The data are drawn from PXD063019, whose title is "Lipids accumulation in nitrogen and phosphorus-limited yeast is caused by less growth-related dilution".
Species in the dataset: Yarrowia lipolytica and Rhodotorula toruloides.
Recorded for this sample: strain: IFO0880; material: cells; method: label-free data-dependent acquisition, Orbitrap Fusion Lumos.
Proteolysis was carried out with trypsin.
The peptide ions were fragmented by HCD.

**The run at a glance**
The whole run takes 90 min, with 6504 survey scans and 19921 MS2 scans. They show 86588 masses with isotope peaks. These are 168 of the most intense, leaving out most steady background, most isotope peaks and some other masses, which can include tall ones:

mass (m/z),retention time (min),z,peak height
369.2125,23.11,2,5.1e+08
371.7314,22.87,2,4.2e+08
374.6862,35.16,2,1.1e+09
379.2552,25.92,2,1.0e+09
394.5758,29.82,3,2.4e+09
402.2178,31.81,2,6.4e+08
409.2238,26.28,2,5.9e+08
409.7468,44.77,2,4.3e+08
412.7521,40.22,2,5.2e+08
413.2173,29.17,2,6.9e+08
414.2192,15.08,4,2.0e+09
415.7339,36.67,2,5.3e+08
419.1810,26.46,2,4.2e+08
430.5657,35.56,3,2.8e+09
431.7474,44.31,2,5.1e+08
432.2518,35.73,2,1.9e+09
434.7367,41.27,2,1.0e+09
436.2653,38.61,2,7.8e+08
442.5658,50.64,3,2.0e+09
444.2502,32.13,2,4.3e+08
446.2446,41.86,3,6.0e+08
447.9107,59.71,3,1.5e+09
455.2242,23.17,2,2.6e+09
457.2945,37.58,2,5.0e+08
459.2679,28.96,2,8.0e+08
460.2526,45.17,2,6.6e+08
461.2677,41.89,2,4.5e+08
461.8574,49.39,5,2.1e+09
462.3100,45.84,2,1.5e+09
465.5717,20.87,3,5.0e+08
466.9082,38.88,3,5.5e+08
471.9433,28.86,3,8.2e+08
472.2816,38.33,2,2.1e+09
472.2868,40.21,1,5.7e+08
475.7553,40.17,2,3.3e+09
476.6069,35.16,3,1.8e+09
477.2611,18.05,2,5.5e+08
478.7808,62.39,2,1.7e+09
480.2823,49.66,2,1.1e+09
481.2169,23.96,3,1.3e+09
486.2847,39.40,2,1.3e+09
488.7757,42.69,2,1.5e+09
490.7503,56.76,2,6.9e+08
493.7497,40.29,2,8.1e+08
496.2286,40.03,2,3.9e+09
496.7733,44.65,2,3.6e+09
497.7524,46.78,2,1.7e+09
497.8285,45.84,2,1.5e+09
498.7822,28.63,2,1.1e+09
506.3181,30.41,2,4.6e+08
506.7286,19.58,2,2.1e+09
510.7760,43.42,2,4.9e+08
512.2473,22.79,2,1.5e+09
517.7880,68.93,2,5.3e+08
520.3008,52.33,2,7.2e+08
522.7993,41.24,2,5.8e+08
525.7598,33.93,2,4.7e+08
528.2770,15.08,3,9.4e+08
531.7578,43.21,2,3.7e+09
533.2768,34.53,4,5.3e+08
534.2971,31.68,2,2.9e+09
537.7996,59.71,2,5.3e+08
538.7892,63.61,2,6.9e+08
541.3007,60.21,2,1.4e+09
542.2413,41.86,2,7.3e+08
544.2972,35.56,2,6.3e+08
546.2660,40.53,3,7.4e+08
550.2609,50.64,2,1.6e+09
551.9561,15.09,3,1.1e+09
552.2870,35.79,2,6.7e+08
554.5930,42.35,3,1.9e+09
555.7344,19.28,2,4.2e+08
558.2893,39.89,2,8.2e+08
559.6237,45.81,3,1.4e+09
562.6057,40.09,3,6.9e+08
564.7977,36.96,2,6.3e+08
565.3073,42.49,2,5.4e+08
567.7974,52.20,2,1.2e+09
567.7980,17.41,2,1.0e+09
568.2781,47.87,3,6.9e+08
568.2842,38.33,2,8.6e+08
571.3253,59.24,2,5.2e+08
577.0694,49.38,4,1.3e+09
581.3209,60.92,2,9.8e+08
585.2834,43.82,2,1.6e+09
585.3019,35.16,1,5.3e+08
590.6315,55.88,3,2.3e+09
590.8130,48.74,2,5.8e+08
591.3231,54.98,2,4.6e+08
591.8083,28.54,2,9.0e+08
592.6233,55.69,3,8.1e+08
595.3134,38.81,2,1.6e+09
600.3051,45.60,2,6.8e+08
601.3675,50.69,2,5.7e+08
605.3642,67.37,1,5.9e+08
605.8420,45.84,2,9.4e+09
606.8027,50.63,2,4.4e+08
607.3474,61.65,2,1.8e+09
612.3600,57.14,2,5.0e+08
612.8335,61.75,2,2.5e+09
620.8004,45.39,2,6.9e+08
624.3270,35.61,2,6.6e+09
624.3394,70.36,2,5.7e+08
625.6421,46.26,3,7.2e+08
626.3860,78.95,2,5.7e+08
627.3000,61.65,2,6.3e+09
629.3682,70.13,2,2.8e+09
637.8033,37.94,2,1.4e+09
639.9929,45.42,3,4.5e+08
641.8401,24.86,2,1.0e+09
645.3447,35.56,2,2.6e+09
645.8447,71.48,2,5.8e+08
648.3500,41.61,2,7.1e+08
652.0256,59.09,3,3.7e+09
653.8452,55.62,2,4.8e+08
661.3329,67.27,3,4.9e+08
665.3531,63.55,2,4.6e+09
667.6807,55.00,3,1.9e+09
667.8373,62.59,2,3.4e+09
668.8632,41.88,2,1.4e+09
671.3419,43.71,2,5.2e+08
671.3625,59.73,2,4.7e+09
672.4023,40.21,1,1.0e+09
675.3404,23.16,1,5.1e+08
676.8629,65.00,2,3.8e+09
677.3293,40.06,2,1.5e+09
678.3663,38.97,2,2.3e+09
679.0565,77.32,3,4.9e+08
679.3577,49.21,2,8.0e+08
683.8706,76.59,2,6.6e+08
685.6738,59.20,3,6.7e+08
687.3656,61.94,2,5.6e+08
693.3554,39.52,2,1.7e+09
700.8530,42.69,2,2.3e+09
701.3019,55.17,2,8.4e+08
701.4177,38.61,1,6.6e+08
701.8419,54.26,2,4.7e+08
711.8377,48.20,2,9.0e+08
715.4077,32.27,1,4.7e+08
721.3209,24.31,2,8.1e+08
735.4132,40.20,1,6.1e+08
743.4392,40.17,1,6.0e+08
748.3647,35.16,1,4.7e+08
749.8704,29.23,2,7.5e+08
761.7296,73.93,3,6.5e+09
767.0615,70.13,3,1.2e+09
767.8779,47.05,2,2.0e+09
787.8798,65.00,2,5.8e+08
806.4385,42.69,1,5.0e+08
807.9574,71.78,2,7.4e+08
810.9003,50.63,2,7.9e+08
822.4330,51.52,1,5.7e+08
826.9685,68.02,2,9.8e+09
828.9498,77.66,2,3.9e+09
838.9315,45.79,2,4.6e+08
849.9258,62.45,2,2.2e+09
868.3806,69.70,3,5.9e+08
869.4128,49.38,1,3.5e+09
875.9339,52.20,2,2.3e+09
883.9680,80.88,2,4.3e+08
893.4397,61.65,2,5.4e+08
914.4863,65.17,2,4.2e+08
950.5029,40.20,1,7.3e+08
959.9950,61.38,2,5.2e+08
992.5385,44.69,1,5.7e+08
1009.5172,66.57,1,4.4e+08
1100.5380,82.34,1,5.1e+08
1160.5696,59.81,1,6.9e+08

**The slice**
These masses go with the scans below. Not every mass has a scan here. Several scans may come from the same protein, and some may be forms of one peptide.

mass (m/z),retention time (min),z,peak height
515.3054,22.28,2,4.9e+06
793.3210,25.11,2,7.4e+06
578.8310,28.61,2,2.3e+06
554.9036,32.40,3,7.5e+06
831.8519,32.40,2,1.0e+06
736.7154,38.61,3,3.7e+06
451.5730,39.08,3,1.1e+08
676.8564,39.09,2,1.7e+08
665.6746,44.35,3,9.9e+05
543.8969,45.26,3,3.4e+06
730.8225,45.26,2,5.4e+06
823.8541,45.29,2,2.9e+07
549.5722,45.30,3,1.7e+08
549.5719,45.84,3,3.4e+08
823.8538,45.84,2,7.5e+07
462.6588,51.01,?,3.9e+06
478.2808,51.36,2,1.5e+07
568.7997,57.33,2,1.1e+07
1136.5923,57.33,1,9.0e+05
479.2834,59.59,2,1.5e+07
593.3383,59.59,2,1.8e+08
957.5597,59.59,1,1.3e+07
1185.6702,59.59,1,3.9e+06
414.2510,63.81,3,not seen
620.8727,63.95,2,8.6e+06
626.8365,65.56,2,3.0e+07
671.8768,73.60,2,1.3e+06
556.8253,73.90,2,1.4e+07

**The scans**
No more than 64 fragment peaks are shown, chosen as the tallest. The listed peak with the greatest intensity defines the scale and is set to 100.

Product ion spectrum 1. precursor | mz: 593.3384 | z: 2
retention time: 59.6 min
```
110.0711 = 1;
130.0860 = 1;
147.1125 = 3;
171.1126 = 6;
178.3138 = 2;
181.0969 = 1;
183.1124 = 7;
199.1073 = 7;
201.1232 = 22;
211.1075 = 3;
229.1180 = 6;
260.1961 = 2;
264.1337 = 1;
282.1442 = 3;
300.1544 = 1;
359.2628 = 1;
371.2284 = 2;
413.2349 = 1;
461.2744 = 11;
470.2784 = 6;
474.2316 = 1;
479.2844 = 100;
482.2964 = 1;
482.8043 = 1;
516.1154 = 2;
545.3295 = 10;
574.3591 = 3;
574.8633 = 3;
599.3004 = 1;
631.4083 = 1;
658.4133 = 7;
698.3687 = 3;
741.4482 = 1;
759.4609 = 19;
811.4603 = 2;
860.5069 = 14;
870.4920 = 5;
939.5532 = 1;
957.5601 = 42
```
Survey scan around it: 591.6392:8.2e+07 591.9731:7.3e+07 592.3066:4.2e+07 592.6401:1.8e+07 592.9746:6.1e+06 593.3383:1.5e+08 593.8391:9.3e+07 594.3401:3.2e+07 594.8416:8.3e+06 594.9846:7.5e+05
Match: EVPTTLGEVIK (prob. 0.99)
Labelled peaks: y1-NH3 at 130.0860, y1 at 147.1125, int(LG) at 171.1126, int(PT-H2O) at 181.0969, int(PT) at 199.1073, a2 at 201.1232, b2-H2O at 211.1075, b2 at 229.1180, y2 at 260.1961, int(PTT-H2O) at 282.1442, int(PTT) at 300.1544, y3 at 359.2628, y7-H2O²⁺ at 371.2284, y9-H2O²⁺ at 470.2784, y9²⁺ at 479.2844, y5 at 545.3295, int(PTTLGE) at 599.3004, y6 at 658.4133, b7 at 698.3687, y7-H2O at 741.4482, y7 at 759.4609, y8 at 860.5069, y9-H2O at 939.5532, y9 at 957.5601

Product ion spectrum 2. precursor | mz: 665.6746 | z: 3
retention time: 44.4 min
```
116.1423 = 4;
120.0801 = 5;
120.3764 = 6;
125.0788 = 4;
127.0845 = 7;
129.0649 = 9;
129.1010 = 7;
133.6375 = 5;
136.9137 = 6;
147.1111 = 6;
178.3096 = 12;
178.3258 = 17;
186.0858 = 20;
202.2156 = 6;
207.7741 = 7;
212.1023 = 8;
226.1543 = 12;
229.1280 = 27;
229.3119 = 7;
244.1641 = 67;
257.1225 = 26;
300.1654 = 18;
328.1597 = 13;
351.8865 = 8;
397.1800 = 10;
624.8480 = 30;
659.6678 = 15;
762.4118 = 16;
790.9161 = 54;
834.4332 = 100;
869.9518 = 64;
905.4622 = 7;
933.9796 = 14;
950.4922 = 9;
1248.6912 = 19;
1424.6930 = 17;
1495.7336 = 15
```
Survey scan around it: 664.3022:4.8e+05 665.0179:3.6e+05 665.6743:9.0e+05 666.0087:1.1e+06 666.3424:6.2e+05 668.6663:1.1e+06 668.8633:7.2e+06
Match: GAGAASGSSTPSGHSVEVLVPK (prob. 0.90)
Labelled peaks: b2 at 129.0649, y1-H2O at 129.1010, y1 at 147.1111, b3 at 186.0858, y2-H2O at 226.1543, a4 at 229.1280, y2 at 244.1641, b4 at 257.1225, a5 at 300.1654, b5 at 328.1597, b6-H2O at 397.1800, y12²⁺ at 624.8480, precursor-H2O³⁺ at 659.6678, y15²⁺ at 762.4118, y16²⁺ at 790.9161, y17²⁺ at 834.4332, y18²⁺ at 869.9518, y19²⁺ at 905.4622, y20²⁺ at 933.9796, y12 at 1248.6912

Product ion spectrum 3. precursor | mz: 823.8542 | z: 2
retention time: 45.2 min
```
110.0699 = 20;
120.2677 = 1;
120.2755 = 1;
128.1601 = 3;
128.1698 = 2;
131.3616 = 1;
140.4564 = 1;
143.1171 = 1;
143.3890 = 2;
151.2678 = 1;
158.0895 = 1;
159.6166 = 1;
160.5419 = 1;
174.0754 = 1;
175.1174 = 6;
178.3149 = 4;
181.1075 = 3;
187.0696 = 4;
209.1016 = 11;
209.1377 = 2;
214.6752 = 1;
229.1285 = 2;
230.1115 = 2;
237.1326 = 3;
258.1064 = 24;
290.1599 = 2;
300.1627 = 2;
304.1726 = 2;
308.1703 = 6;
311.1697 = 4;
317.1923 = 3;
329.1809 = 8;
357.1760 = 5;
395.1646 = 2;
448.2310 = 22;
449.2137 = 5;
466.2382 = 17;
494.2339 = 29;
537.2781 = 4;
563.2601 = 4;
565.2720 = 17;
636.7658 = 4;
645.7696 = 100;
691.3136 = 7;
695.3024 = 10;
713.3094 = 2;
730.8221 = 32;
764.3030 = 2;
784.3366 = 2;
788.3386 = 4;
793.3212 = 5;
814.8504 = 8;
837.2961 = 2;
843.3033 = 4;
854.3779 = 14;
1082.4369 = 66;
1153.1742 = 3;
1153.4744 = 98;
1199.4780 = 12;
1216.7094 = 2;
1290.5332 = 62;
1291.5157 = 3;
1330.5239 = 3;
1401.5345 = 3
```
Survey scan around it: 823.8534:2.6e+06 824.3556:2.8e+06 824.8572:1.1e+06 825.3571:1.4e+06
Match: ADAVHAC[+125.0477]YQDMAAR (prob. 0.99)
Labelled peaks: H immonium at 110.0699, y1-NH3 at 158.0895, y1 at 175.1174, int(HA-CO) at 181.1075, b2 at 187.0696, int(HA) at 209.1016, int(VH-CO) at 209.1377, y2-NH3 at 229.1285, a3 at 230.1115, int(VH) at 237.1326, b3 at 258.1064, y3-NH3 at 300.1627, int(AVH) at 308.1703, y3 at 317.1923, a4 at 329.1809, b4 at 357.1760, y4 at 448.2310, a5 at 466.2382, b5 at 494.2339, a6 at 537.2781, y5 at 563.2601, b6 at 565.2720, y10-H2O²⁺ at 636.7658, y10²⁺ at 645.7696, y6 at 691.3136, y11²⁺ at 695.3024, y12²⁺ at 730.8221, y13²⁺ at 788.3386, b7 at 793.3212, precursor-H2O²⁺ at 814.8504, y7 at 854.3779, y8 at 1082.4369, y9 at 1153.4744, b10 at 1199.4780, y10 at 1290.5332, b11 at 1330.5239, b12 at 1401.5345

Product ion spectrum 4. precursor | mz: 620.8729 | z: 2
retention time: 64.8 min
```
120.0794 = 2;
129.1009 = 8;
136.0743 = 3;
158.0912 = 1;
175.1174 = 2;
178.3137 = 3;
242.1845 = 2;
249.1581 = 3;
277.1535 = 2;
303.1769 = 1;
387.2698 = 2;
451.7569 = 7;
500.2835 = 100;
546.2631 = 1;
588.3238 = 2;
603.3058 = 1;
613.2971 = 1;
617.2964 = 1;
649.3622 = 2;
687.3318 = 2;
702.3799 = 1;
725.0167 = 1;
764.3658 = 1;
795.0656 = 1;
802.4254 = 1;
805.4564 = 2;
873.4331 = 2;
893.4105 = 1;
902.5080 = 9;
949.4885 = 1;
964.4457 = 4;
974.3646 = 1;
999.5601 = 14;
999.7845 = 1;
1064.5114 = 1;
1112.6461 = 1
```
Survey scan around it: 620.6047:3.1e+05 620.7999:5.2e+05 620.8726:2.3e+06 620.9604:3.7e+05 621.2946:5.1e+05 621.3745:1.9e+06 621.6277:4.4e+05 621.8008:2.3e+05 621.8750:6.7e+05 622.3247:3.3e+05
Match: KLPPGVFDIVR (prob. 0.99)
Labelled peaks: F immonium at 120.0794, y1-NH3 at 158.0912, y1 at 175.1174, b2 at 242.1845, y3 at 387.2698, y8²⁺ at 451.7569, y9²⁺ at 500.2835, int(PPGVFD) at 613.2971, y5 at 649.3622, y7 at 805.4564, y8 at 902.5080, y9 at 999.5601, y10 at 1112.6461

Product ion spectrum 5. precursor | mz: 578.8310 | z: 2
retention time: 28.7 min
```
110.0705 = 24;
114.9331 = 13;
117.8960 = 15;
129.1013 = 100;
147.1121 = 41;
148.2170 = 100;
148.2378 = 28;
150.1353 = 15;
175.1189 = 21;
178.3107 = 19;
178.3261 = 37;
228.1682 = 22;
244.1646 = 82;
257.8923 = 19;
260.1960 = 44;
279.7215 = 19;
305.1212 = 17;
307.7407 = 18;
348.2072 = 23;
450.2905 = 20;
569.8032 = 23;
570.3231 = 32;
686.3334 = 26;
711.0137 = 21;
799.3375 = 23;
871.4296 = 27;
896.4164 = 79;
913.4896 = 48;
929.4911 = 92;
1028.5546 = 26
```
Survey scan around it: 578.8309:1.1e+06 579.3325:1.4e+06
Match: KVTEEVQVPK (prob. 0.90)
Labelled peaks: y1-H2O at 129.1013, y1 at 147.1121, b2 at 228.1682, y2 at 244.1646, precursor-NH3²⁺ at 570.3231, b8 at 913.4896, y8 at 929.4911, y9 at 1028.5546

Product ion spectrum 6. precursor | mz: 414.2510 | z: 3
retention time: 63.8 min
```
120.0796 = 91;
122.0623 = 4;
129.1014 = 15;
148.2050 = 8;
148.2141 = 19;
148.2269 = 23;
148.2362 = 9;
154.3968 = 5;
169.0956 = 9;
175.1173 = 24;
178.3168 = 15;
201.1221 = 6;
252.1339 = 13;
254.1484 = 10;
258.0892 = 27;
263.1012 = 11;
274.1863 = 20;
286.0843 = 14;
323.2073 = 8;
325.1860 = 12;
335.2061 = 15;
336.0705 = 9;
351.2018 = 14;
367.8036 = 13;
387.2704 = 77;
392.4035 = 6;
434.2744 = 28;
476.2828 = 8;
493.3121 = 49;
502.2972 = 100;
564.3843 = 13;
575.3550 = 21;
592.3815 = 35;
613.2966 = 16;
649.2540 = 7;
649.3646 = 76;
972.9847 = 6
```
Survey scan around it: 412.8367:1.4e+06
Same neutral mass as scan 4, in a different charge state. Recurring here: scan 4's y1, y3 and y5.
Match: KLPPGVFDIVR (prob. 0.99)
Labelled peaks: F immonium at 120.0796, y1 at 175.1173, int(PPG) at 252.1339, int(PGV) at 254.1484, int(FD) at 263.1012, y2 at 274.1863, y5²⁺ at 325.1860, int(PPGV) at 351.2018, y3 at 387.2704, b5-NH3 at 476.2828, b5 at 493.3121, y4 at 502.2972, a6 at 564.3843, b6-NH3 at 575.3550, b6 at 592.3815, int(PPGVFD) at 613.2966, y5 at 649.3646

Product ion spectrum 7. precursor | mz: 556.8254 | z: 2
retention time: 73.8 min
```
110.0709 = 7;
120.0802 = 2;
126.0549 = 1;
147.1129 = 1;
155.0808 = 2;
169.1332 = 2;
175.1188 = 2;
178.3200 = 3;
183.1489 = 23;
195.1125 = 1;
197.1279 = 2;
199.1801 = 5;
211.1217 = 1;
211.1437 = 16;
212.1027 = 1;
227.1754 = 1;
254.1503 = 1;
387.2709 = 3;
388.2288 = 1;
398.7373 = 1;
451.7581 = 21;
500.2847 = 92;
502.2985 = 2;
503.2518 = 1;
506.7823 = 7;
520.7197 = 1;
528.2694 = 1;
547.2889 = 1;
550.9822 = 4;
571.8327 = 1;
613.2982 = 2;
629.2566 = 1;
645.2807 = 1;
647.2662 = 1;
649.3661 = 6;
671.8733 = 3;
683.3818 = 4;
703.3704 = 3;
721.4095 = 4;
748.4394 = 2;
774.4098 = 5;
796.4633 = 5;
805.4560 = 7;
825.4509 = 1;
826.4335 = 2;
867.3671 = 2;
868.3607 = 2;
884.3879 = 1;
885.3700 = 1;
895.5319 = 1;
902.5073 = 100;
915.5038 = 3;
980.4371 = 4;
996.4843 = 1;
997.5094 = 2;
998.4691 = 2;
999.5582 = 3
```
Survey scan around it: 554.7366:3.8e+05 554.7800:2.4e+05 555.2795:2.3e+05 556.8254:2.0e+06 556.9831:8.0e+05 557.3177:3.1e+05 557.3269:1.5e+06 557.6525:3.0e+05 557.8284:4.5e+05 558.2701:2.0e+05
Against scan 6, the neutral mass is about 128.09 Da lighter. Recurring here: that scan's y1, y3, y4 and y5.
Match: LPPGVFDIVR (prob. 0.99)
Labelled peaks: F immonium at 120.0802, int(PG) at 155.0808, y1 at 175.1188, a2 at 183.1489, int(PP) at 195.1125, b2 at 211.1437, int(PGV) at 254.1503, y3 at 387.2709, y8²⁺ at 451.7581, y9²⁺ at 500.2847, y4 at 502.2985, int(PPGVFD) at 613.2982, y5 at 649.3661, y6 at 748.4394, y7 at 805.4560, y8 at 902.5073, y9 at 999.5582

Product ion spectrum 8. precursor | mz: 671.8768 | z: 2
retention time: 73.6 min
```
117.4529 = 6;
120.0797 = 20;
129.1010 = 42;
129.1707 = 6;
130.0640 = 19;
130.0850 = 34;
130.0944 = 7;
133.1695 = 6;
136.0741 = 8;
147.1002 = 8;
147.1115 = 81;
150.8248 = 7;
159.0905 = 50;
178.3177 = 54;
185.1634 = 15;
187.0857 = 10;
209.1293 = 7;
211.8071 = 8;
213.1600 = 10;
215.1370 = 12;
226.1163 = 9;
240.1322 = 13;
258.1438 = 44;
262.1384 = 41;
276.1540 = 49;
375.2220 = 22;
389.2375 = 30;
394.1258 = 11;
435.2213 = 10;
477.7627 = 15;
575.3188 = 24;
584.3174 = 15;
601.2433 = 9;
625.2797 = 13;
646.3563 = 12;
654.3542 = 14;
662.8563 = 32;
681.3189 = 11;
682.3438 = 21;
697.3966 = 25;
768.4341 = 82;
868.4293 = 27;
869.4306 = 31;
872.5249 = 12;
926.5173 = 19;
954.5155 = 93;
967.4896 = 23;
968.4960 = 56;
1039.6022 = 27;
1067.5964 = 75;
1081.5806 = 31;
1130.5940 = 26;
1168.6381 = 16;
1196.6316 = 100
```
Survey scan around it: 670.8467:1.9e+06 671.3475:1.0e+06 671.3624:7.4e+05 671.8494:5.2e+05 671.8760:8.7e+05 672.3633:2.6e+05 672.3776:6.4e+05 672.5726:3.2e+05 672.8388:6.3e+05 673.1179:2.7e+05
Match: ARNELLAWLEK (prob. 0.99)
Labelled peaks: y1-H2O at 129.1010, y1-NH3 at 130.0850, y1 at 147.1115, W immonium at 159.0905, y2-H2O at 258.1438, y2 at 276.1540, y3 at 389.2375, b8²⁺ at 477.7627, y4 at 575.3188, b5 at 584.3174, y5 at 646.3563, b6 at 697.3966, b7 at 768.4341, y7 at 872.5249, a8 at 926.5173, b8 at 954.5155, a9 at 1039.6022, b9 at 1067.5964, a10 at 1168.6381, b10 at 1196.6316

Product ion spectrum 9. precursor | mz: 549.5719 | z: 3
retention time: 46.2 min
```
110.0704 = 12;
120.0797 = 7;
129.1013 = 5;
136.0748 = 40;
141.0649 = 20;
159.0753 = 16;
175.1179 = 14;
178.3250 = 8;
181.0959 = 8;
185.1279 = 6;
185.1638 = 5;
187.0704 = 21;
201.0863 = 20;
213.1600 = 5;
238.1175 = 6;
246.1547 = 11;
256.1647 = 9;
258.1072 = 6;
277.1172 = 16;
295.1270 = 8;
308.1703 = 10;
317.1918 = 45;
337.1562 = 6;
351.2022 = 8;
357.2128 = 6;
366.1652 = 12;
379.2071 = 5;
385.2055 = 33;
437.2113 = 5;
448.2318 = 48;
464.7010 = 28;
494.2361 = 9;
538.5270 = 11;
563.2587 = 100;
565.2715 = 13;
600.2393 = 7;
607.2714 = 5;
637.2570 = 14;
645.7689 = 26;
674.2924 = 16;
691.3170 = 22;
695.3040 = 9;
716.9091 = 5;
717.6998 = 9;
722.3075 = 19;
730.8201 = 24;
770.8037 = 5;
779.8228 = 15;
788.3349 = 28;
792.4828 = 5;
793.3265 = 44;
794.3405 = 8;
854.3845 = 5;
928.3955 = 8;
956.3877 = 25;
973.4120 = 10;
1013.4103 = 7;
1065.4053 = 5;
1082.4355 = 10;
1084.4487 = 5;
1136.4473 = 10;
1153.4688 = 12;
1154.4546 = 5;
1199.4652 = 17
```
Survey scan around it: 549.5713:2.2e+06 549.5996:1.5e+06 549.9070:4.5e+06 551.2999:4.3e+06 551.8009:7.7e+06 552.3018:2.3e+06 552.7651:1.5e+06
Same neutral mass as scan 3, at another charge. Shared peaks include scan 3's y6, y7, y8, y9, y10²⁺, y11²⁺, y12²⁺ and y13²⁺.
Match: ADAVHAC[+125.0477]YQDMAAR (prob. 0.99)
Labelled peaks: H immonium at 110.0704, Y immonium at 136.0748, a2 at 159.0753, y1 at 175.1179, b2 at 187.0704, y2 at 246.1547, b3 at 258.1072, int(AVH) at 308.1703, y3 at 317.1918, y6-H2O²⁺ at 337.1562, int(AVHA) at 379.2071, y4 at 448.2318, b5 at 494.2361, y5 at 563.2587, b6 at 565.2715, b10²⁺ at 600.2393, y10-NH3²⁺ at 637.2570, y10²⁺ at 645.7689, y6-NH3 at 674.2924, y6 at 691.3170, y11²⁺ at 695.3040, y12-NH3²⁺ at 722.3075, y12²⁺ at 730.8201, y13-NH3²⁺ at 779.8228, y13²⁺ at 788.3349, b7 at 793.3265, y7 at 854.3845, a8 at 928.3955, b8 at 956.3877, y8-NH3 at 1065.4053, y8 at 1082.4355, b9 at 1084.4487, y9-NH3 at 1136.4473, y9 at 1153.4688, b10 at 1199.4652

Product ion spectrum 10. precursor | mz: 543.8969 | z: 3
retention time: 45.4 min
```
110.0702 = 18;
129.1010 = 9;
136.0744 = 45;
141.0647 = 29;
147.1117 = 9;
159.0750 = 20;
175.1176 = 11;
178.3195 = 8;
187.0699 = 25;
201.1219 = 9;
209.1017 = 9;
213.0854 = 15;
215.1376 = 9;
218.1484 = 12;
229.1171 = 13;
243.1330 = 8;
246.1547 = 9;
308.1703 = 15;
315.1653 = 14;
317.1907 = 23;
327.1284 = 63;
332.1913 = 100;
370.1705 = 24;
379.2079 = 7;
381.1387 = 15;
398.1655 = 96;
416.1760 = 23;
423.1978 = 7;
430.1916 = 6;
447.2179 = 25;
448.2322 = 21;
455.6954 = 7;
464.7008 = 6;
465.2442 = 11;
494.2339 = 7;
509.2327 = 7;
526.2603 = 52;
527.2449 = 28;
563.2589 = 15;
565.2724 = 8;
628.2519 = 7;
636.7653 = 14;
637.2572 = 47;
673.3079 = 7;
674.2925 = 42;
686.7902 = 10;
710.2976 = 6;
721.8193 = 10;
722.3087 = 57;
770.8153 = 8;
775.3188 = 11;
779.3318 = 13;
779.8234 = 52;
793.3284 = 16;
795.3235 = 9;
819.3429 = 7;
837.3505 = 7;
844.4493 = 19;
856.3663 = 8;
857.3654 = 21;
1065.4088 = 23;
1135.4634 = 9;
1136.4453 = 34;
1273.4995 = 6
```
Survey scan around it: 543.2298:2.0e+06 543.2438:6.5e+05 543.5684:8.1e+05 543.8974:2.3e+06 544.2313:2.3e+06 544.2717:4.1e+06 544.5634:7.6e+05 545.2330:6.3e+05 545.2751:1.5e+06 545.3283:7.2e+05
Against scan 3, the neutral mass is about 17.02 Da lighter. Shared peaks include scan 3's b2, b5, b6, b7, y1, y3, y4 and y5. Shifted by that mass: that scan's y6 to 674.2925, y7 to 837.3505, y8 to 1065.4088, y9 to 1136.4453, y10 to 1273.4995.
Match: ADAVHAC[+125.0477]YQ[-17.0265]DMAAR (prob. 0.75)
Labelled peaks: H immonium at 110.0702, Y immonium at 136.0744, a2 at 159.0750, y1 at 175.1176, b2 at 187.0699, int(HA) at 209.1017, y2 at 246.1547, int(AVH) at 308.1703, y3 at 317.1907, int(AVHA) at 379.2079, int(DAVH) at 423.1978, y4 at 448.2322, b5 at 494.2339, y5 at 563.2589, b6 at 565.2724, y10-H2O²⁺ at 628.2519, y10²⁺ at 637.2572, y6 at 674.2925, y11²⁺ at 686.7902, y12²⁺ at 722.3087, y13-H2O²⁺ at 770.8153, b7-H2O at 775.3188, y13²⁺ at 779.8234, b7 at 793.3284, y7-H2O at 819.3429, y7 at 837.3505, y8 at 1065.4088, y9 at 1136.4453, y10 at 1273.4995

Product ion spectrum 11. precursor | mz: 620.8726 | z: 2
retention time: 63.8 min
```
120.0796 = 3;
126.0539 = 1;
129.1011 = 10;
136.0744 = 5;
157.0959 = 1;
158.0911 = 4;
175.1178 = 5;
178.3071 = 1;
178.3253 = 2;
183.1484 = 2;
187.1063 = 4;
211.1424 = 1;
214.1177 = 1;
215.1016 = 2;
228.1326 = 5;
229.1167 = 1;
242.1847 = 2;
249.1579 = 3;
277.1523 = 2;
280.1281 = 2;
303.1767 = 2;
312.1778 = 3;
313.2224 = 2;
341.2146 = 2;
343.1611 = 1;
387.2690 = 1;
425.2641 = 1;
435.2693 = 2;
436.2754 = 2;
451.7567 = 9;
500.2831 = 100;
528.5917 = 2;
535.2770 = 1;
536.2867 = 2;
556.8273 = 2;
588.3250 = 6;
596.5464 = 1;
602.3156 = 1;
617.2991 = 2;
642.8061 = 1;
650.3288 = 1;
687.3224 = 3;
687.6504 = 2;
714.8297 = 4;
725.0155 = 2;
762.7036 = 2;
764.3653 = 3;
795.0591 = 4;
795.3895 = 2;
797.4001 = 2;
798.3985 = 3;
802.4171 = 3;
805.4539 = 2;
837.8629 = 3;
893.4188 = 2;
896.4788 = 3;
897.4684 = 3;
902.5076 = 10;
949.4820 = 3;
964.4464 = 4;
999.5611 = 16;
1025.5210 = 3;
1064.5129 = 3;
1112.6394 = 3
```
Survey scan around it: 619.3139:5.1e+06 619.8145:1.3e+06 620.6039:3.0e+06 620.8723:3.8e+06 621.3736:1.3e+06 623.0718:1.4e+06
The same precursor as scan 4. Shared peaks include that scan's y1, y3, y7, y8, y8²⁺, y9, y9²⁺ and y10.
Match: KLPPGVFDIVR (prob. 0.99)
Labelled peaks: F immonium at 120.0796, int(GV-CO) at 129.1011, int(GV) at 157.0959, y1-NH3 at 158.0911, y1 at 175.1178, int(LP-CO) at 183.1484, int(LP) at 211.1424, int(DI) at 229.1167, b2 at 242.1847, y3 at 387.2690, y8²⁺ at 451.7567, y9²⁺ at 500.2831, y10²⁺ at 556.8273, y7 at 805.4539, y8 at 902.5076, y9 at 999.5611, y10 at 1112.6394

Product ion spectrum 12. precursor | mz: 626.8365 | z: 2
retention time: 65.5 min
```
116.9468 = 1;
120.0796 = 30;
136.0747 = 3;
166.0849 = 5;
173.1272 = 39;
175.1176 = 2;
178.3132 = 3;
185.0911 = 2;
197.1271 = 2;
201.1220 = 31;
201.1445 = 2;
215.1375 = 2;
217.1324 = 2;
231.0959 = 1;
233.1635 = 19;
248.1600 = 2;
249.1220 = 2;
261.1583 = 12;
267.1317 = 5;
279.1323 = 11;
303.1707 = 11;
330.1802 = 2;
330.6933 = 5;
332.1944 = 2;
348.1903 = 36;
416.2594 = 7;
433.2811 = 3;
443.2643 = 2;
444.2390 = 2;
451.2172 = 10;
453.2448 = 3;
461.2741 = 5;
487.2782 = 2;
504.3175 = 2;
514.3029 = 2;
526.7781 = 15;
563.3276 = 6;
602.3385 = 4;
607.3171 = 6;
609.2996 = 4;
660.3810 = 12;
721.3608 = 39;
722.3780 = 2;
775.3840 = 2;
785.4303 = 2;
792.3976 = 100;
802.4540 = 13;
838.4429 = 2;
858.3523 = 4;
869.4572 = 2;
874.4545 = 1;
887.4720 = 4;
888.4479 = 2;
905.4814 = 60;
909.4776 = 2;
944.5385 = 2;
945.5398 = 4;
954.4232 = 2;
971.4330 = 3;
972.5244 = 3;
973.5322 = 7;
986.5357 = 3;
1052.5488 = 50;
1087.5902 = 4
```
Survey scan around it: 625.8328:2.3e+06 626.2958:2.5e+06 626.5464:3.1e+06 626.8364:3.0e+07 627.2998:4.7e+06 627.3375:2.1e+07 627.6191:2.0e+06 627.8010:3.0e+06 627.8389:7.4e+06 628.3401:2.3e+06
Match: SLFLANRPSTF (prob. 0.99)
Labelled peaks: F immonium at 120.0796, y1 at 166.0849, a2 at 173.1272, int(PS) at 185.0911, b2 at 201.1220, int(LF-CO) at 233.1635, y2-H2O at 249.1220, int(LF) at 261.1583, y2 at 267.1317, b3-H2O at 330.1802, int(FLA) at 332.1944, b3 at 348.1903, a4 at 433.2811, b4-H2O at 443.2643, y8-H2O²⁺ at 444.2390, y4 at 451.2172, y8²⁺ at 453.2448, b4 at 461.2741, b5-H2O at 514.3029, y9²⁺ at 526.7781, y5 at 607.3171, y6 at 721.3608, b7-NH3 at 785.4303, y7 at 792.3976, b7 at 802.4540, y8-H2O at 887.4720, y8-NH3 at 888.4479, y8 at 905.4814, b9 at 986.5357, y9 at 1052.5488, b10 at 1087.5902

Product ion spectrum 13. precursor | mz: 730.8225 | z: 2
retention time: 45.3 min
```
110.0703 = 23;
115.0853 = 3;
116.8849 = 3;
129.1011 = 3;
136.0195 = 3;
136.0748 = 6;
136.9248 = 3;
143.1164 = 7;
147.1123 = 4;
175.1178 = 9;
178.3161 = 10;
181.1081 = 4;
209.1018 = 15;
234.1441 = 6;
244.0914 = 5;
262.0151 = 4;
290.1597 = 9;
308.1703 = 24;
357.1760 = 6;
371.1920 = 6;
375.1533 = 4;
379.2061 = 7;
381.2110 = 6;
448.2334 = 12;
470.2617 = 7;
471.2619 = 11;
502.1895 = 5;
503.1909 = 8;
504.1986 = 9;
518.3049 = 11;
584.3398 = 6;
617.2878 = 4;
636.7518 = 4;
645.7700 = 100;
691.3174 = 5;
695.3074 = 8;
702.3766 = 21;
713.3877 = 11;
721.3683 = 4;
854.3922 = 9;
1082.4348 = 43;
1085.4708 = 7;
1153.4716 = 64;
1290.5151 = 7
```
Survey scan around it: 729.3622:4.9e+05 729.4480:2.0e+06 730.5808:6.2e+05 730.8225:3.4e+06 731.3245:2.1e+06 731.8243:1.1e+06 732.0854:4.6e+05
Against scan 3, this peptide measures about 186.06 Da lighter. The two peak together, so the shorter may have broken off the longer in the ion source. The peaks in common include scan 3's y4, y6, y7, y8, y9, y10, y10²⁺ and y11²⁺. Shifted by that mass: scan 3's b5 to 308.1703 (b3 here), b6 to 379.2061 (b4 here).
Match: AVHAC[+125.0477]YQDMAAR (prob. 0.99)
Labelled peaks: H immonium at 110.0703, Y immonium at 136.0748, a2 at 143.1164, y1 at 175.1178, int(HA-CO) at 181.1081, int(HA) at 209.1018, int(QD) at 244.0914, b3-H2O at 290.1597, b3 at 308.1703, b4 at 379.2061, y4 at 448.2334, y10²⁺ at 645.7700, y6 at 691.3174, y11²⁺ at 695.3074, y7 at 854.3922, y8 at 1082.4348, y9 at 1153.4716, y10 at 1290.5151

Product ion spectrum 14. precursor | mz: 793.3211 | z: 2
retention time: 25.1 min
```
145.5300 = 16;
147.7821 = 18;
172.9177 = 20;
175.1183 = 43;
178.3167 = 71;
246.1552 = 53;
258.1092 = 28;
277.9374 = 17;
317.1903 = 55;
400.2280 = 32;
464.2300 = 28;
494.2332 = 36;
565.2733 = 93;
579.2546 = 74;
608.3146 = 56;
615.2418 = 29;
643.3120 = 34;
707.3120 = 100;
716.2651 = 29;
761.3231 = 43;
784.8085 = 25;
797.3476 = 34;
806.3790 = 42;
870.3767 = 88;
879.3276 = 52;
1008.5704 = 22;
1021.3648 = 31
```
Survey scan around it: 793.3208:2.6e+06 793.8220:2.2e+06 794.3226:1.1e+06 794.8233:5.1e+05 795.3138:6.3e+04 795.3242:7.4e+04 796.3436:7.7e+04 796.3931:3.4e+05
Compared with scan 3, this peptide measures about 61.07 Da lighter. The peaks in common include scan 3's b3, b5, b6, y1 and y3. Moved by the same mass, divided by the ion's charge: scan 3's y8 to 1021.3648, y10²⁺ to 615.2418.
Match: ADAVHAC[+47.9847]YQDM[+15.9949]AAR (prob. 0.90)
Labelled peaks: y1 at 175.1183, y2 at 246.1552, b3 at 258.1092, y3 at 317.1903, y4-CH4SO at 400.2280, y4 at 464.2300, b5 at 494.2332, b6 at 565.2733, y5 at 579.2546, y10²⁺ at 615.2418, y6-CH4SO at 643.3120, y6 at 707.3120, b7 at 716.2651, precursor-CH4SO²⁺ at 761.3231, precursor-NH3²⁺ at 784.8085, y7-CH4SO at 806.3790, y7 at 870.3767, b8 at 879.3276, y8 at 1021.3648

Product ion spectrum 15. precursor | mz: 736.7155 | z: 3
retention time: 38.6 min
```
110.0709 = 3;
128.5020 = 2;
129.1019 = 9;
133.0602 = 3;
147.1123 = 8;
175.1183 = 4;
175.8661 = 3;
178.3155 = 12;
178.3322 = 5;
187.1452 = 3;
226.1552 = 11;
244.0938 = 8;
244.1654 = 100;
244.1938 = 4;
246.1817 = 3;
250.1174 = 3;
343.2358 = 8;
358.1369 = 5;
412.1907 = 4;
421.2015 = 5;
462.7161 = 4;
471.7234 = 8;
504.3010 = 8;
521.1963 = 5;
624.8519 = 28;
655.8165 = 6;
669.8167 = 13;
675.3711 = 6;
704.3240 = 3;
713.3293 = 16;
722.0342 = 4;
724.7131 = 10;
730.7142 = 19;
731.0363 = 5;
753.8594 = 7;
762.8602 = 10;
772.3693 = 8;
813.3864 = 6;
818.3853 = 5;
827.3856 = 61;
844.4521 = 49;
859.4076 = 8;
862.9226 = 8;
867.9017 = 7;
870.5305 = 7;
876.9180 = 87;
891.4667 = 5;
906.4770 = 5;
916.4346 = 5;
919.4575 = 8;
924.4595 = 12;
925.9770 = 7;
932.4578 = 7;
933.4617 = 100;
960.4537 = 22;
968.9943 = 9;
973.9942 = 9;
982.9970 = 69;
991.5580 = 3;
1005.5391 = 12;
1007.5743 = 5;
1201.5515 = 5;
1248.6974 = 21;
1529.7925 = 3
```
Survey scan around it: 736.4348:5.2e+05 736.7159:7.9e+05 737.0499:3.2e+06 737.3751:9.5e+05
Relative to scan 2, this peptide measures about 213.12 Da heavier. The peaks in common include that scan's y1, y2, y12 and y12²⁺.
Match: GRGAGAASGSSTPSGHSVEVLVPK (prob. 0.99)
Labelled peaks: H immonium at 110.0709, y1-H2O at 129.1019, y1 at 147.1123, y2-H2O at 226.1552, y2 at 244.1654, y3 at 343.2358, b11-H2O²⁺ at 421.2015, b12-H2O²⁺ at 471.7234, y9²⁺ at 504.3010, y12²⁺ at 624.8519, b16²⁺ at 669.8167, y13²⁺ at 675.3711, b17-H2O²⁺ at 704.3240, b17²⁺ at 713.3293, precursor-H2O³⁺ at 730.7142, precursor-NH3³⁺ at 731.0363, b18-H2O²⁺ at 753.8594, b18²⁺ at 762.8602, b10 at 772.3693, b19-H2O²⁺ at 818.3853, b19²⁺ at 827.3856, b11 at 859.4076, b20-H2O²⁺ at 867.9017, y8 at 870.5305, b20²⁺ at 876.9180, b21-H2O²⁺ at 924.4595, a12 at 932.4578, b21²⁺ at 933.4617, b12 at 960.4537, b22-H2O²⁺ at 973.9942, b22²⁺ at 982.9970, y9 at 1007.5743, b15 at 1201.5515, y12 at 1248.6974

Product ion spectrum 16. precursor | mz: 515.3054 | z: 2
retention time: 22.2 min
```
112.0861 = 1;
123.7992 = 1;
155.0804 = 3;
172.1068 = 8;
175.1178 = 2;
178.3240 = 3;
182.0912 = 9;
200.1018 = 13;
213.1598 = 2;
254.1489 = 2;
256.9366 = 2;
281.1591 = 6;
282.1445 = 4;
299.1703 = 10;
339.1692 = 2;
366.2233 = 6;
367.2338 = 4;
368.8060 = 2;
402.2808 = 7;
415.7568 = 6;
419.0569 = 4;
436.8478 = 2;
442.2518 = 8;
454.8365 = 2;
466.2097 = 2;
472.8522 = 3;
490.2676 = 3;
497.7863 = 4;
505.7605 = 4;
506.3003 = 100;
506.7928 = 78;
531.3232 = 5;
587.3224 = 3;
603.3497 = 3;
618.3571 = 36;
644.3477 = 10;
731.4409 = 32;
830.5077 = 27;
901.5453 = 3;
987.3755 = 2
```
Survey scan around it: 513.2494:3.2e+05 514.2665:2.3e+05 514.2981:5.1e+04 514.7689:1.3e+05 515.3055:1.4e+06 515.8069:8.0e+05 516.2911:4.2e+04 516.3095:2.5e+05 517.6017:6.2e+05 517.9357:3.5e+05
Match: QAVISEVRK (prob. 0.99)
Labelled peaks: R-NH3 immonium at 112.0861, a2 at 172.1068, b2-H2O at 182.0912, b2 at 200.1018, int(VI) at 213.1598, b3-H2O at 281.1591, b3-NH3 at 282.1445, b3 at 299.1703, y6²⁺ at 366.2233, y3 at 402.2808, y7²⁺ at 415.7568, b8²⁺ at 442.2518, precursor-H2O²⁺ at 506.3003, precursor-NH3²⁺ at 506.7928, y4 at 531.3232, y5 at 618.3571, y6 at 731.4409, y7 at 830.5077, y8 at 901.5453

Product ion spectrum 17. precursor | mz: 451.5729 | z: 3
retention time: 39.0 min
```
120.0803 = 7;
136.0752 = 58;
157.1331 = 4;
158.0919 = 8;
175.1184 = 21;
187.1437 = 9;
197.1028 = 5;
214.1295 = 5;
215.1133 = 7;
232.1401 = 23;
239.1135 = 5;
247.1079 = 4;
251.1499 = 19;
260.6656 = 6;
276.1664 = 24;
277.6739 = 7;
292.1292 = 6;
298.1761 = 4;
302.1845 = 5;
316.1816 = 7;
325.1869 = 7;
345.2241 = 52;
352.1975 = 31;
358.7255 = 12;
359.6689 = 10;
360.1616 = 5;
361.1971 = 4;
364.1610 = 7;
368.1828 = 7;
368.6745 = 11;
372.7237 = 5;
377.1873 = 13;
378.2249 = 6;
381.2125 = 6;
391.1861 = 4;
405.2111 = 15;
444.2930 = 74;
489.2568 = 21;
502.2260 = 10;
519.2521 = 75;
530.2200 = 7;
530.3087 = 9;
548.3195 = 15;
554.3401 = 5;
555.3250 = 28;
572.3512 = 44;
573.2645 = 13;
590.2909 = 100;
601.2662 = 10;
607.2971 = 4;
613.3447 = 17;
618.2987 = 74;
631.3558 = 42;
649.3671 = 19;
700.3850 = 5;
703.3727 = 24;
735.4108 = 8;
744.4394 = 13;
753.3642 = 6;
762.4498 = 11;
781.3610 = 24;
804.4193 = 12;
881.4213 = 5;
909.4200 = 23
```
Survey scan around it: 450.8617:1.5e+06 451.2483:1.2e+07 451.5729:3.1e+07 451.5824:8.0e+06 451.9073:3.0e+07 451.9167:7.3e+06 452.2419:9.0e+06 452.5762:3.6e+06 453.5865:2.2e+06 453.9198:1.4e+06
Match: GRFQEYQVIGR (prob. 0.99)
Labelled peaks: F immonium at 120.0803, Y immonium at 136.0752, y1-NH3 at 158.0919, y1 at 175.1184, b2-NH3 at 197.1028, b2 at 214.1295, y2-NH3 at 215.1133, y2 at 232.1401, int(YQ) at 292.1292, y3 at 345.2241, b3 at 361.1971, b6²⁺ at 391.1861, y4 at 444.2930, b4 at 489.2568, y5-NH3 at 555.3250, y5 at 572.3512, b5-NH3 at 601.2662, b5 at 618.2987, y6 at 735.4108, a6 at 753.3642, b6 at 781.3610, a7 at 881.4213, b7 at 909.4200
Likely interfering peptide: GQAYVALSRATSK/3 at m/z 451.25, with b5 at 519.2521, b6 at 590.2909, b7 at 703.3727, y7 at 762.4498

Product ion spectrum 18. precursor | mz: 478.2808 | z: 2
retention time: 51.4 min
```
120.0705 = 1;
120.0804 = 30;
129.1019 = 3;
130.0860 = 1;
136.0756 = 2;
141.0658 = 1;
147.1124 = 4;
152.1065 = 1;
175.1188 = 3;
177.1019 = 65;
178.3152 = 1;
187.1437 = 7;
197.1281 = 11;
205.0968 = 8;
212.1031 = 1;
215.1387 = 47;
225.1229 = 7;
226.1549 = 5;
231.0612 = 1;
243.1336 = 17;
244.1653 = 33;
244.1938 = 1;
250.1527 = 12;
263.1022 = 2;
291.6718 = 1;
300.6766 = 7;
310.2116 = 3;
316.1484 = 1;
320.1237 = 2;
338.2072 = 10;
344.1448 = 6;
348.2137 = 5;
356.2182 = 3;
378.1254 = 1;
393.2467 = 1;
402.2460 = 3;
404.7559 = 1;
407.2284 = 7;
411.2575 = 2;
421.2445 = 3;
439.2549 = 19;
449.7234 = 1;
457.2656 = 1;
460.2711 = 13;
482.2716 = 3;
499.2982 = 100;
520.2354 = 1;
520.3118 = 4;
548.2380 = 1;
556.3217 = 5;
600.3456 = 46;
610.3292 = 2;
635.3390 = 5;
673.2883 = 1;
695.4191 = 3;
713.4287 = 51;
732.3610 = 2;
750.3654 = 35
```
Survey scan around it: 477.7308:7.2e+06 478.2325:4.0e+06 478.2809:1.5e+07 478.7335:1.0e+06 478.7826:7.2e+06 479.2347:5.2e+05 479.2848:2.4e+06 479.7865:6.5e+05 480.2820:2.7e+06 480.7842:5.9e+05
Match: Q[+0.9840]LLTPNLR (prob. 0.99)
Labelled peaks: y1 at 175.1188, int(PN) at 212.1031, a2 at 215.1387, b2-H2O at 225.1229, b2 at 243.1336, y4²⁺ at 250.1527, y5-H2O²⁺ at 291.6718, y5²⁺ at 300.6766, b3-H2O at 338.2072, y6-H2O²⁺ at 348.2137, b3 at 356.2182, y3 at 402.2460, y7-H2O²⁺ at 404.7559, b4-H2O at 439.2549, b4 at 457.2656, y4-NH3 at 482.2716, y4 at 499.2982, y5 at 600.3456, y6-H2O at 695.4191, y6 at 713.4287

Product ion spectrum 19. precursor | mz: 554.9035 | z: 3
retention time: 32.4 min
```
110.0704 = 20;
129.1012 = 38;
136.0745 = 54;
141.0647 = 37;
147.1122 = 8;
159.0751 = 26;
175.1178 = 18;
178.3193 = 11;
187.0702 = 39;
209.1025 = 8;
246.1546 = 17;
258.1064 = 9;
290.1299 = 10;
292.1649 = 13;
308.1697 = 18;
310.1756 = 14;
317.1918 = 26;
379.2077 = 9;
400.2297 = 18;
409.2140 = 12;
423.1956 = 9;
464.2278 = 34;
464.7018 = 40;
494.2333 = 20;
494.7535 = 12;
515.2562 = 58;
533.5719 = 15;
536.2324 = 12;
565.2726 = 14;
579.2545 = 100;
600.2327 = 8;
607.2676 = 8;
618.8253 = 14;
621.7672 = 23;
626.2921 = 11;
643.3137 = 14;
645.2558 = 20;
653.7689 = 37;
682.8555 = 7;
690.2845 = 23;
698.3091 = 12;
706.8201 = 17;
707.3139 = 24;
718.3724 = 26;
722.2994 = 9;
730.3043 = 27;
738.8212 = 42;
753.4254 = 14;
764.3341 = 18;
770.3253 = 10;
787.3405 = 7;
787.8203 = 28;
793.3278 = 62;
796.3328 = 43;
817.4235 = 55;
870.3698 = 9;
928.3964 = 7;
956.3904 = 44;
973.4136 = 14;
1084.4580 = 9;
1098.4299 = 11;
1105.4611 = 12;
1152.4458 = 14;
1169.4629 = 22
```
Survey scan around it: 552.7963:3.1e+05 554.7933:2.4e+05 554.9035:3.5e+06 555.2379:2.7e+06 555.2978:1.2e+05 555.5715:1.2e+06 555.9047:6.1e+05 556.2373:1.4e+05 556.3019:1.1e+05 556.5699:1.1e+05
Relative to scan 9, this peptide measures about 15.99 Da heavier. The peaks in common include scan 9's b6, b7, b8, b9, b10²⁺, y1, y2 and y3. Moved by the same mass: scan 9's y4 to 464.2278, y5 to 579.2545, y6 to 707.3139, y7 to 870.3698, y8 to 1098.4299.
Match: ADAVHAC[+125.0477]YQDM[+15.9949]AAR (prob. 0.99)
Labelled peaks: H immonium at 110.0704, Y immonium at 136.0745, a2 at 159.0751, y1 at 175.1178, b2 at 187.0702, int(HA) at 209.1025, y2 at 246.1546, b3 at 258.1064, y5²⁺ at 290.1299, int(AVH) at 308.1697, y3 at 317.1918, int(AVHA) at 379.2077, y4-CH4SO at 400.2297, int(DAVH) at 423.1956, y4 at 464.2278, b5 at 494.2333, y5-CH4SO at 515.2562, precursor-CH4SO³⁺ at 533.5719, b6 at 565.2726, y5 at 579.2545, b10²⁺ at 600.2327, y10-CH4SO²⁺ at 621.7672, y6-CH4SO at 643.3137, y10-NH3²⁺ at 645.2558, y10²⁺ at 653.7689, y6-NH3 at 690.2845, y12-CH4SO²⁺ at 706.8201, y6 at 707.3139, y12-NH3²⁺ at 730.3043, y12²⁺ at 738.8212, y13-CH4SO²⁺ at 764.3341, y13-NH3²⁺ at 787.8203, b7 at 793.3278, y13²⁺ at 796.3328, y7 at 870.3698, a8 at 928.3964, b8 at 956.3904, b9 at 1084.4580, y8 at 1098.4299, y9-NH3 at 1152.4458, y9 at 1169.4629

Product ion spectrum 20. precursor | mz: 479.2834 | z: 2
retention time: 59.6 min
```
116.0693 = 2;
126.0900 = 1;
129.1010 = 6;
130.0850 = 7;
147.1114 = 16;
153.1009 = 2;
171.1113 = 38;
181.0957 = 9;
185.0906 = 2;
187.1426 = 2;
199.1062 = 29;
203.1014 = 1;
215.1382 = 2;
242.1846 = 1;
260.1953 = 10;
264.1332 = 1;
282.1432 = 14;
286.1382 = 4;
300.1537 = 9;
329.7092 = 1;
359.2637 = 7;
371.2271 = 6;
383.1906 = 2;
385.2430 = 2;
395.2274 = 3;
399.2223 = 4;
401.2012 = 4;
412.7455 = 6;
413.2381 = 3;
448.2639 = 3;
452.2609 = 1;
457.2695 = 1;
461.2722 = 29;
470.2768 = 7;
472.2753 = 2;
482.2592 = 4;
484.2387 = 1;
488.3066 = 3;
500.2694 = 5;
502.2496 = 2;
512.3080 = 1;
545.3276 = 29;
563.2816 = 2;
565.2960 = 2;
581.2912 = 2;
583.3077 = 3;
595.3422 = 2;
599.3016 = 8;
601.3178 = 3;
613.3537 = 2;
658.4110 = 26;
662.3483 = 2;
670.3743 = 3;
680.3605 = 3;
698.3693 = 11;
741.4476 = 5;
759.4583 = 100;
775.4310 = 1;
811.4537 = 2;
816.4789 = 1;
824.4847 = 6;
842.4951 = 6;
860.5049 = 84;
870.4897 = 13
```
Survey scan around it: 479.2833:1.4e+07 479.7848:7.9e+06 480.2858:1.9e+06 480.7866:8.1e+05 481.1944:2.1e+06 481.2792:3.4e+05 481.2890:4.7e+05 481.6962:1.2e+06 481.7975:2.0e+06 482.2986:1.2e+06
Against scan 1, the neutral mass is about 228.11 Da lighter. The two peak together, so the shorter may have broken off the longer in the ion source. Recurring here: scan 1's y1, y2, y3, y5, y6, y7 and y8.
Match: PTTLGEVIK (prob. 0.99)
Labelled peaks: y1-H2O at 129.1010, y1-NH3 at 130.0850, y1 at 147.1114, a2 at 171.1113, b2-H2O at 181.0957, int(TT-H2O) at 185.0906, int(TL-CO) at 187.1426, b2 at 199.1062, int(TT) at 203.1014, int(TL) at 215.1382, y2-H2O at 242.1846, y2 at 260.1953, b3-H2O at 282.1432, int(GEV) at 286.1382, b3 at 300.1537, y6²⁺ at 329.7092, y3 at 359.2637, y7-H2O²⁺ at 371.2271, a4 at 385.2430, b4-H2O at 395.2274, int(LGEV) at 399.2223, int(TLGE) at 401.2012, b4 at 413.2381, precursor-H2O²⁺ at 470.2768, y4 at 488.3066, y5 at 545.3276, b6-H2O at 581.2912, b6 at 599.3016, y6 at 658.4110, a7 at 670.3743, b7-H2O at 680.3605, b7 at 698.3693, y7-H2O at 741.4476, y7 at 759.4583, b8 at 811.4537, y8-H2O at 842.4951, y8 at 860.5049

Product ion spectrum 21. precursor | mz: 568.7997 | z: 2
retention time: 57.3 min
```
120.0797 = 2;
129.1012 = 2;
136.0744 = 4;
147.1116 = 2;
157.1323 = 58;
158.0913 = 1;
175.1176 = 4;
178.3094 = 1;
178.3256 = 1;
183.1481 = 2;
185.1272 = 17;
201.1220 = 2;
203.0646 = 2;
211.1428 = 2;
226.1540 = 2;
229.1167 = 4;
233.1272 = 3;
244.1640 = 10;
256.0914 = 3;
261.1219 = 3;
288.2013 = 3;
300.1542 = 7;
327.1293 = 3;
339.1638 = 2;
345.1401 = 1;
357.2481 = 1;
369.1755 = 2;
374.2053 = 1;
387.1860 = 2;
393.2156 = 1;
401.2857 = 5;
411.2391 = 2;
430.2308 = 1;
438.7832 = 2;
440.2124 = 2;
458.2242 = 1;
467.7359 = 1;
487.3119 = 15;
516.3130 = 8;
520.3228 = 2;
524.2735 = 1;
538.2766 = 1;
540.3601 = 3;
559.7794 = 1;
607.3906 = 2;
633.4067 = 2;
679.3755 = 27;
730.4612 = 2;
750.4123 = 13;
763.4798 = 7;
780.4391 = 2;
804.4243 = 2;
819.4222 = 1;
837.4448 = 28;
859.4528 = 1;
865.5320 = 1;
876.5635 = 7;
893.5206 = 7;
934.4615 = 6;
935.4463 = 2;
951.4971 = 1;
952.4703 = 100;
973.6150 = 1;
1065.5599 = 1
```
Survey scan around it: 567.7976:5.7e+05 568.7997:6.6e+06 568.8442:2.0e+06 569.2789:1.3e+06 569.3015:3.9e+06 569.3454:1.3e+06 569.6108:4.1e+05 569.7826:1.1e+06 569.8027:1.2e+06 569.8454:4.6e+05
Match: AIDSAYDIIR (prob. 0.99)
Labelled peaks: Y immonium at 136.0744, a2 at 157.1323, y1-NH3 at 158.0913, y1 at 175.1176, b2 at 185.1272, int(ID-CO) at 201.1220, int(DS) at 203.0646, int(ID) at 229.1167, y2 at 288.2013, b3 at 300.1542, b4-H2O at 369.1755, b4 at 387.1860, y3 at 401.2857, a5 at 430.2308, b5-H2O at 440.2124, b5 at 458.2242, y8-H2O²⁺ at 467.7359, y4 at 516.3130, y9-H2O²⁺ at 524.2735, y5 at 679.3755, y6 at 750.4123, y7 at 837.4448, y8-H2O at 934.4615, y8-NH3 at 935.4463, y8 at 952.4703, y9 at 1065.5599

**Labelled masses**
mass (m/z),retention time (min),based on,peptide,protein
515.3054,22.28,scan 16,QAVISEVRK,K Homology domain-containing protein (A0A2T0ADL2)
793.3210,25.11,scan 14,ADAVHAC[+47.9847]YQDM[+15.9949]AAR,60S ribosomal protein L20 (A0A061BNJ5)
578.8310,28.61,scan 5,KVTEEVQVPK,K Homology domain-containing protein (A0A2T0ADL2)
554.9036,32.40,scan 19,ADAVHAC[+125.0477]YQDM[+15.9949]AAR,60S ribosomal protein L20 (A0A061BNJ5)
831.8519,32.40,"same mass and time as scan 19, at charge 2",ADAVHAC[+125.0477]YQDM[+15.9949]AAR,60S ribosomal protein L20 (A0A061BNJ5)
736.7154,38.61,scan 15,GRGAGAASGSSTPSGHSVEVLVPK,K Homology domain-containing protein (A0A2T0ADL2)
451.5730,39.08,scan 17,GRFQEYQVIGR,60S ribosomal protein L20 (A0A061BNJ5)
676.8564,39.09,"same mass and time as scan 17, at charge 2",GRFQEYQVIGR,60S ribosomal protein L20 (A0A061BNJ5)
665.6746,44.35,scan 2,GAGAASGSSTPSGHSVEVLVPK,K Homology domain-containing protein (A0A2T0ADL2)
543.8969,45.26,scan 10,ADAVHAC[+125.0477]YQ[-17.0265]DMAAR (uncertain),"60S ribosomal protein L20 (A0A061BNJ5), if the peptide is right"
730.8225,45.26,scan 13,AVHAC[+125.0477]YQDMAAR,60S ribosomal protein L20 (A0A061BNJ5)
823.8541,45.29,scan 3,ADAVHAC[+125.0477]YQDMAAR,60S ribosomal protein L20 (A0A061BNJ5)
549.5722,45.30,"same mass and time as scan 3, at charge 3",ADAVHAC[+125.0477]YQDMAAR,60S ribosomal protein L20 (A0A061BNJ5)
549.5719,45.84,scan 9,ADAVHAC[+125.0477]YQDMAAR,60S ribosomal protein L20 (A0A061BNJ5)
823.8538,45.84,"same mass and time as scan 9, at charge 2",ADAVHAC[+125.0477]YQDMAAR,60S ribosomal protein L20 (A0A061BNJ5)
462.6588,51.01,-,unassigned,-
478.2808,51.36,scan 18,Q[+0.9840]LLTPNLR,60S ribosomal protein L20 (A0A061BNJ5)
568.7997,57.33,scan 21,AIDSAYDIIR,K Homology domain-containing protein (A0A2T0ADL2)
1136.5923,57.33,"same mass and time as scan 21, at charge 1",AIDSAYDIIR,K Homology domain-containing protein (A0A2T0ADL2)
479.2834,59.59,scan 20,PTTLGEVIK,K Homology domain-containing protein (A0A2T0ADL2)
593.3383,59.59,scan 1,EVPTTLGEVIK,K Homology domain-containing protein (A0A2T0ADL2)
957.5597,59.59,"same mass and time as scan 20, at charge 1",PTTLGEVIK,K Homology domain-containing protein (A0A2T0ADL2)
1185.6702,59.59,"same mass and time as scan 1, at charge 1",EVPTTLGEVIK,K Homology domain-containing protein (A0A2T0ADL2)
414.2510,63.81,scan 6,KLPPGVFDIVR,K Homology domain-containing protein (A0A2T0ADL2)
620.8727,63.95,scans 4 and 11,KLPPGVFDIVR,K Homology domain-containing protein (A0A2T0ADL2)
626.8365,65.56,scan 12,SLFLANRPSTF,60S ribosomal protein L20 (A0A061BNJ5)
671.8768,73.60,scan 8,ARNELLAWLEK,K Homology domain-containing protein (A0A2T0ADL2)
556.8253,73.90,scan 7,LPPGVFDIVR,K Homology domain-containing protein (A0A2T0ADL2)

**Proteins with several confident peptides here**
- Scans 1, 2, 4, 5, 6, 7, 8, 11, 15, 16, 20 and 21: 10 peptides of K Homology domain-containing protein (AAT19DRAFT_13109, A0A2T0ADL2). These scans cover residues 173-183, 221-241, 566-584, 1140-1163 and 1336-1345 of its 1363 residues.
- Scans 3, 9, 12, 13, 14, 17, 18 and 19: 5 peptides of 60S ribosomal protein L20 (FGENESH: predicted gene_13.173, A0A061BNJ5). These scans cover residues 2-12, 100-113, 142-149 and 161-171 of its 172 residues. Scan 10 may belong here too.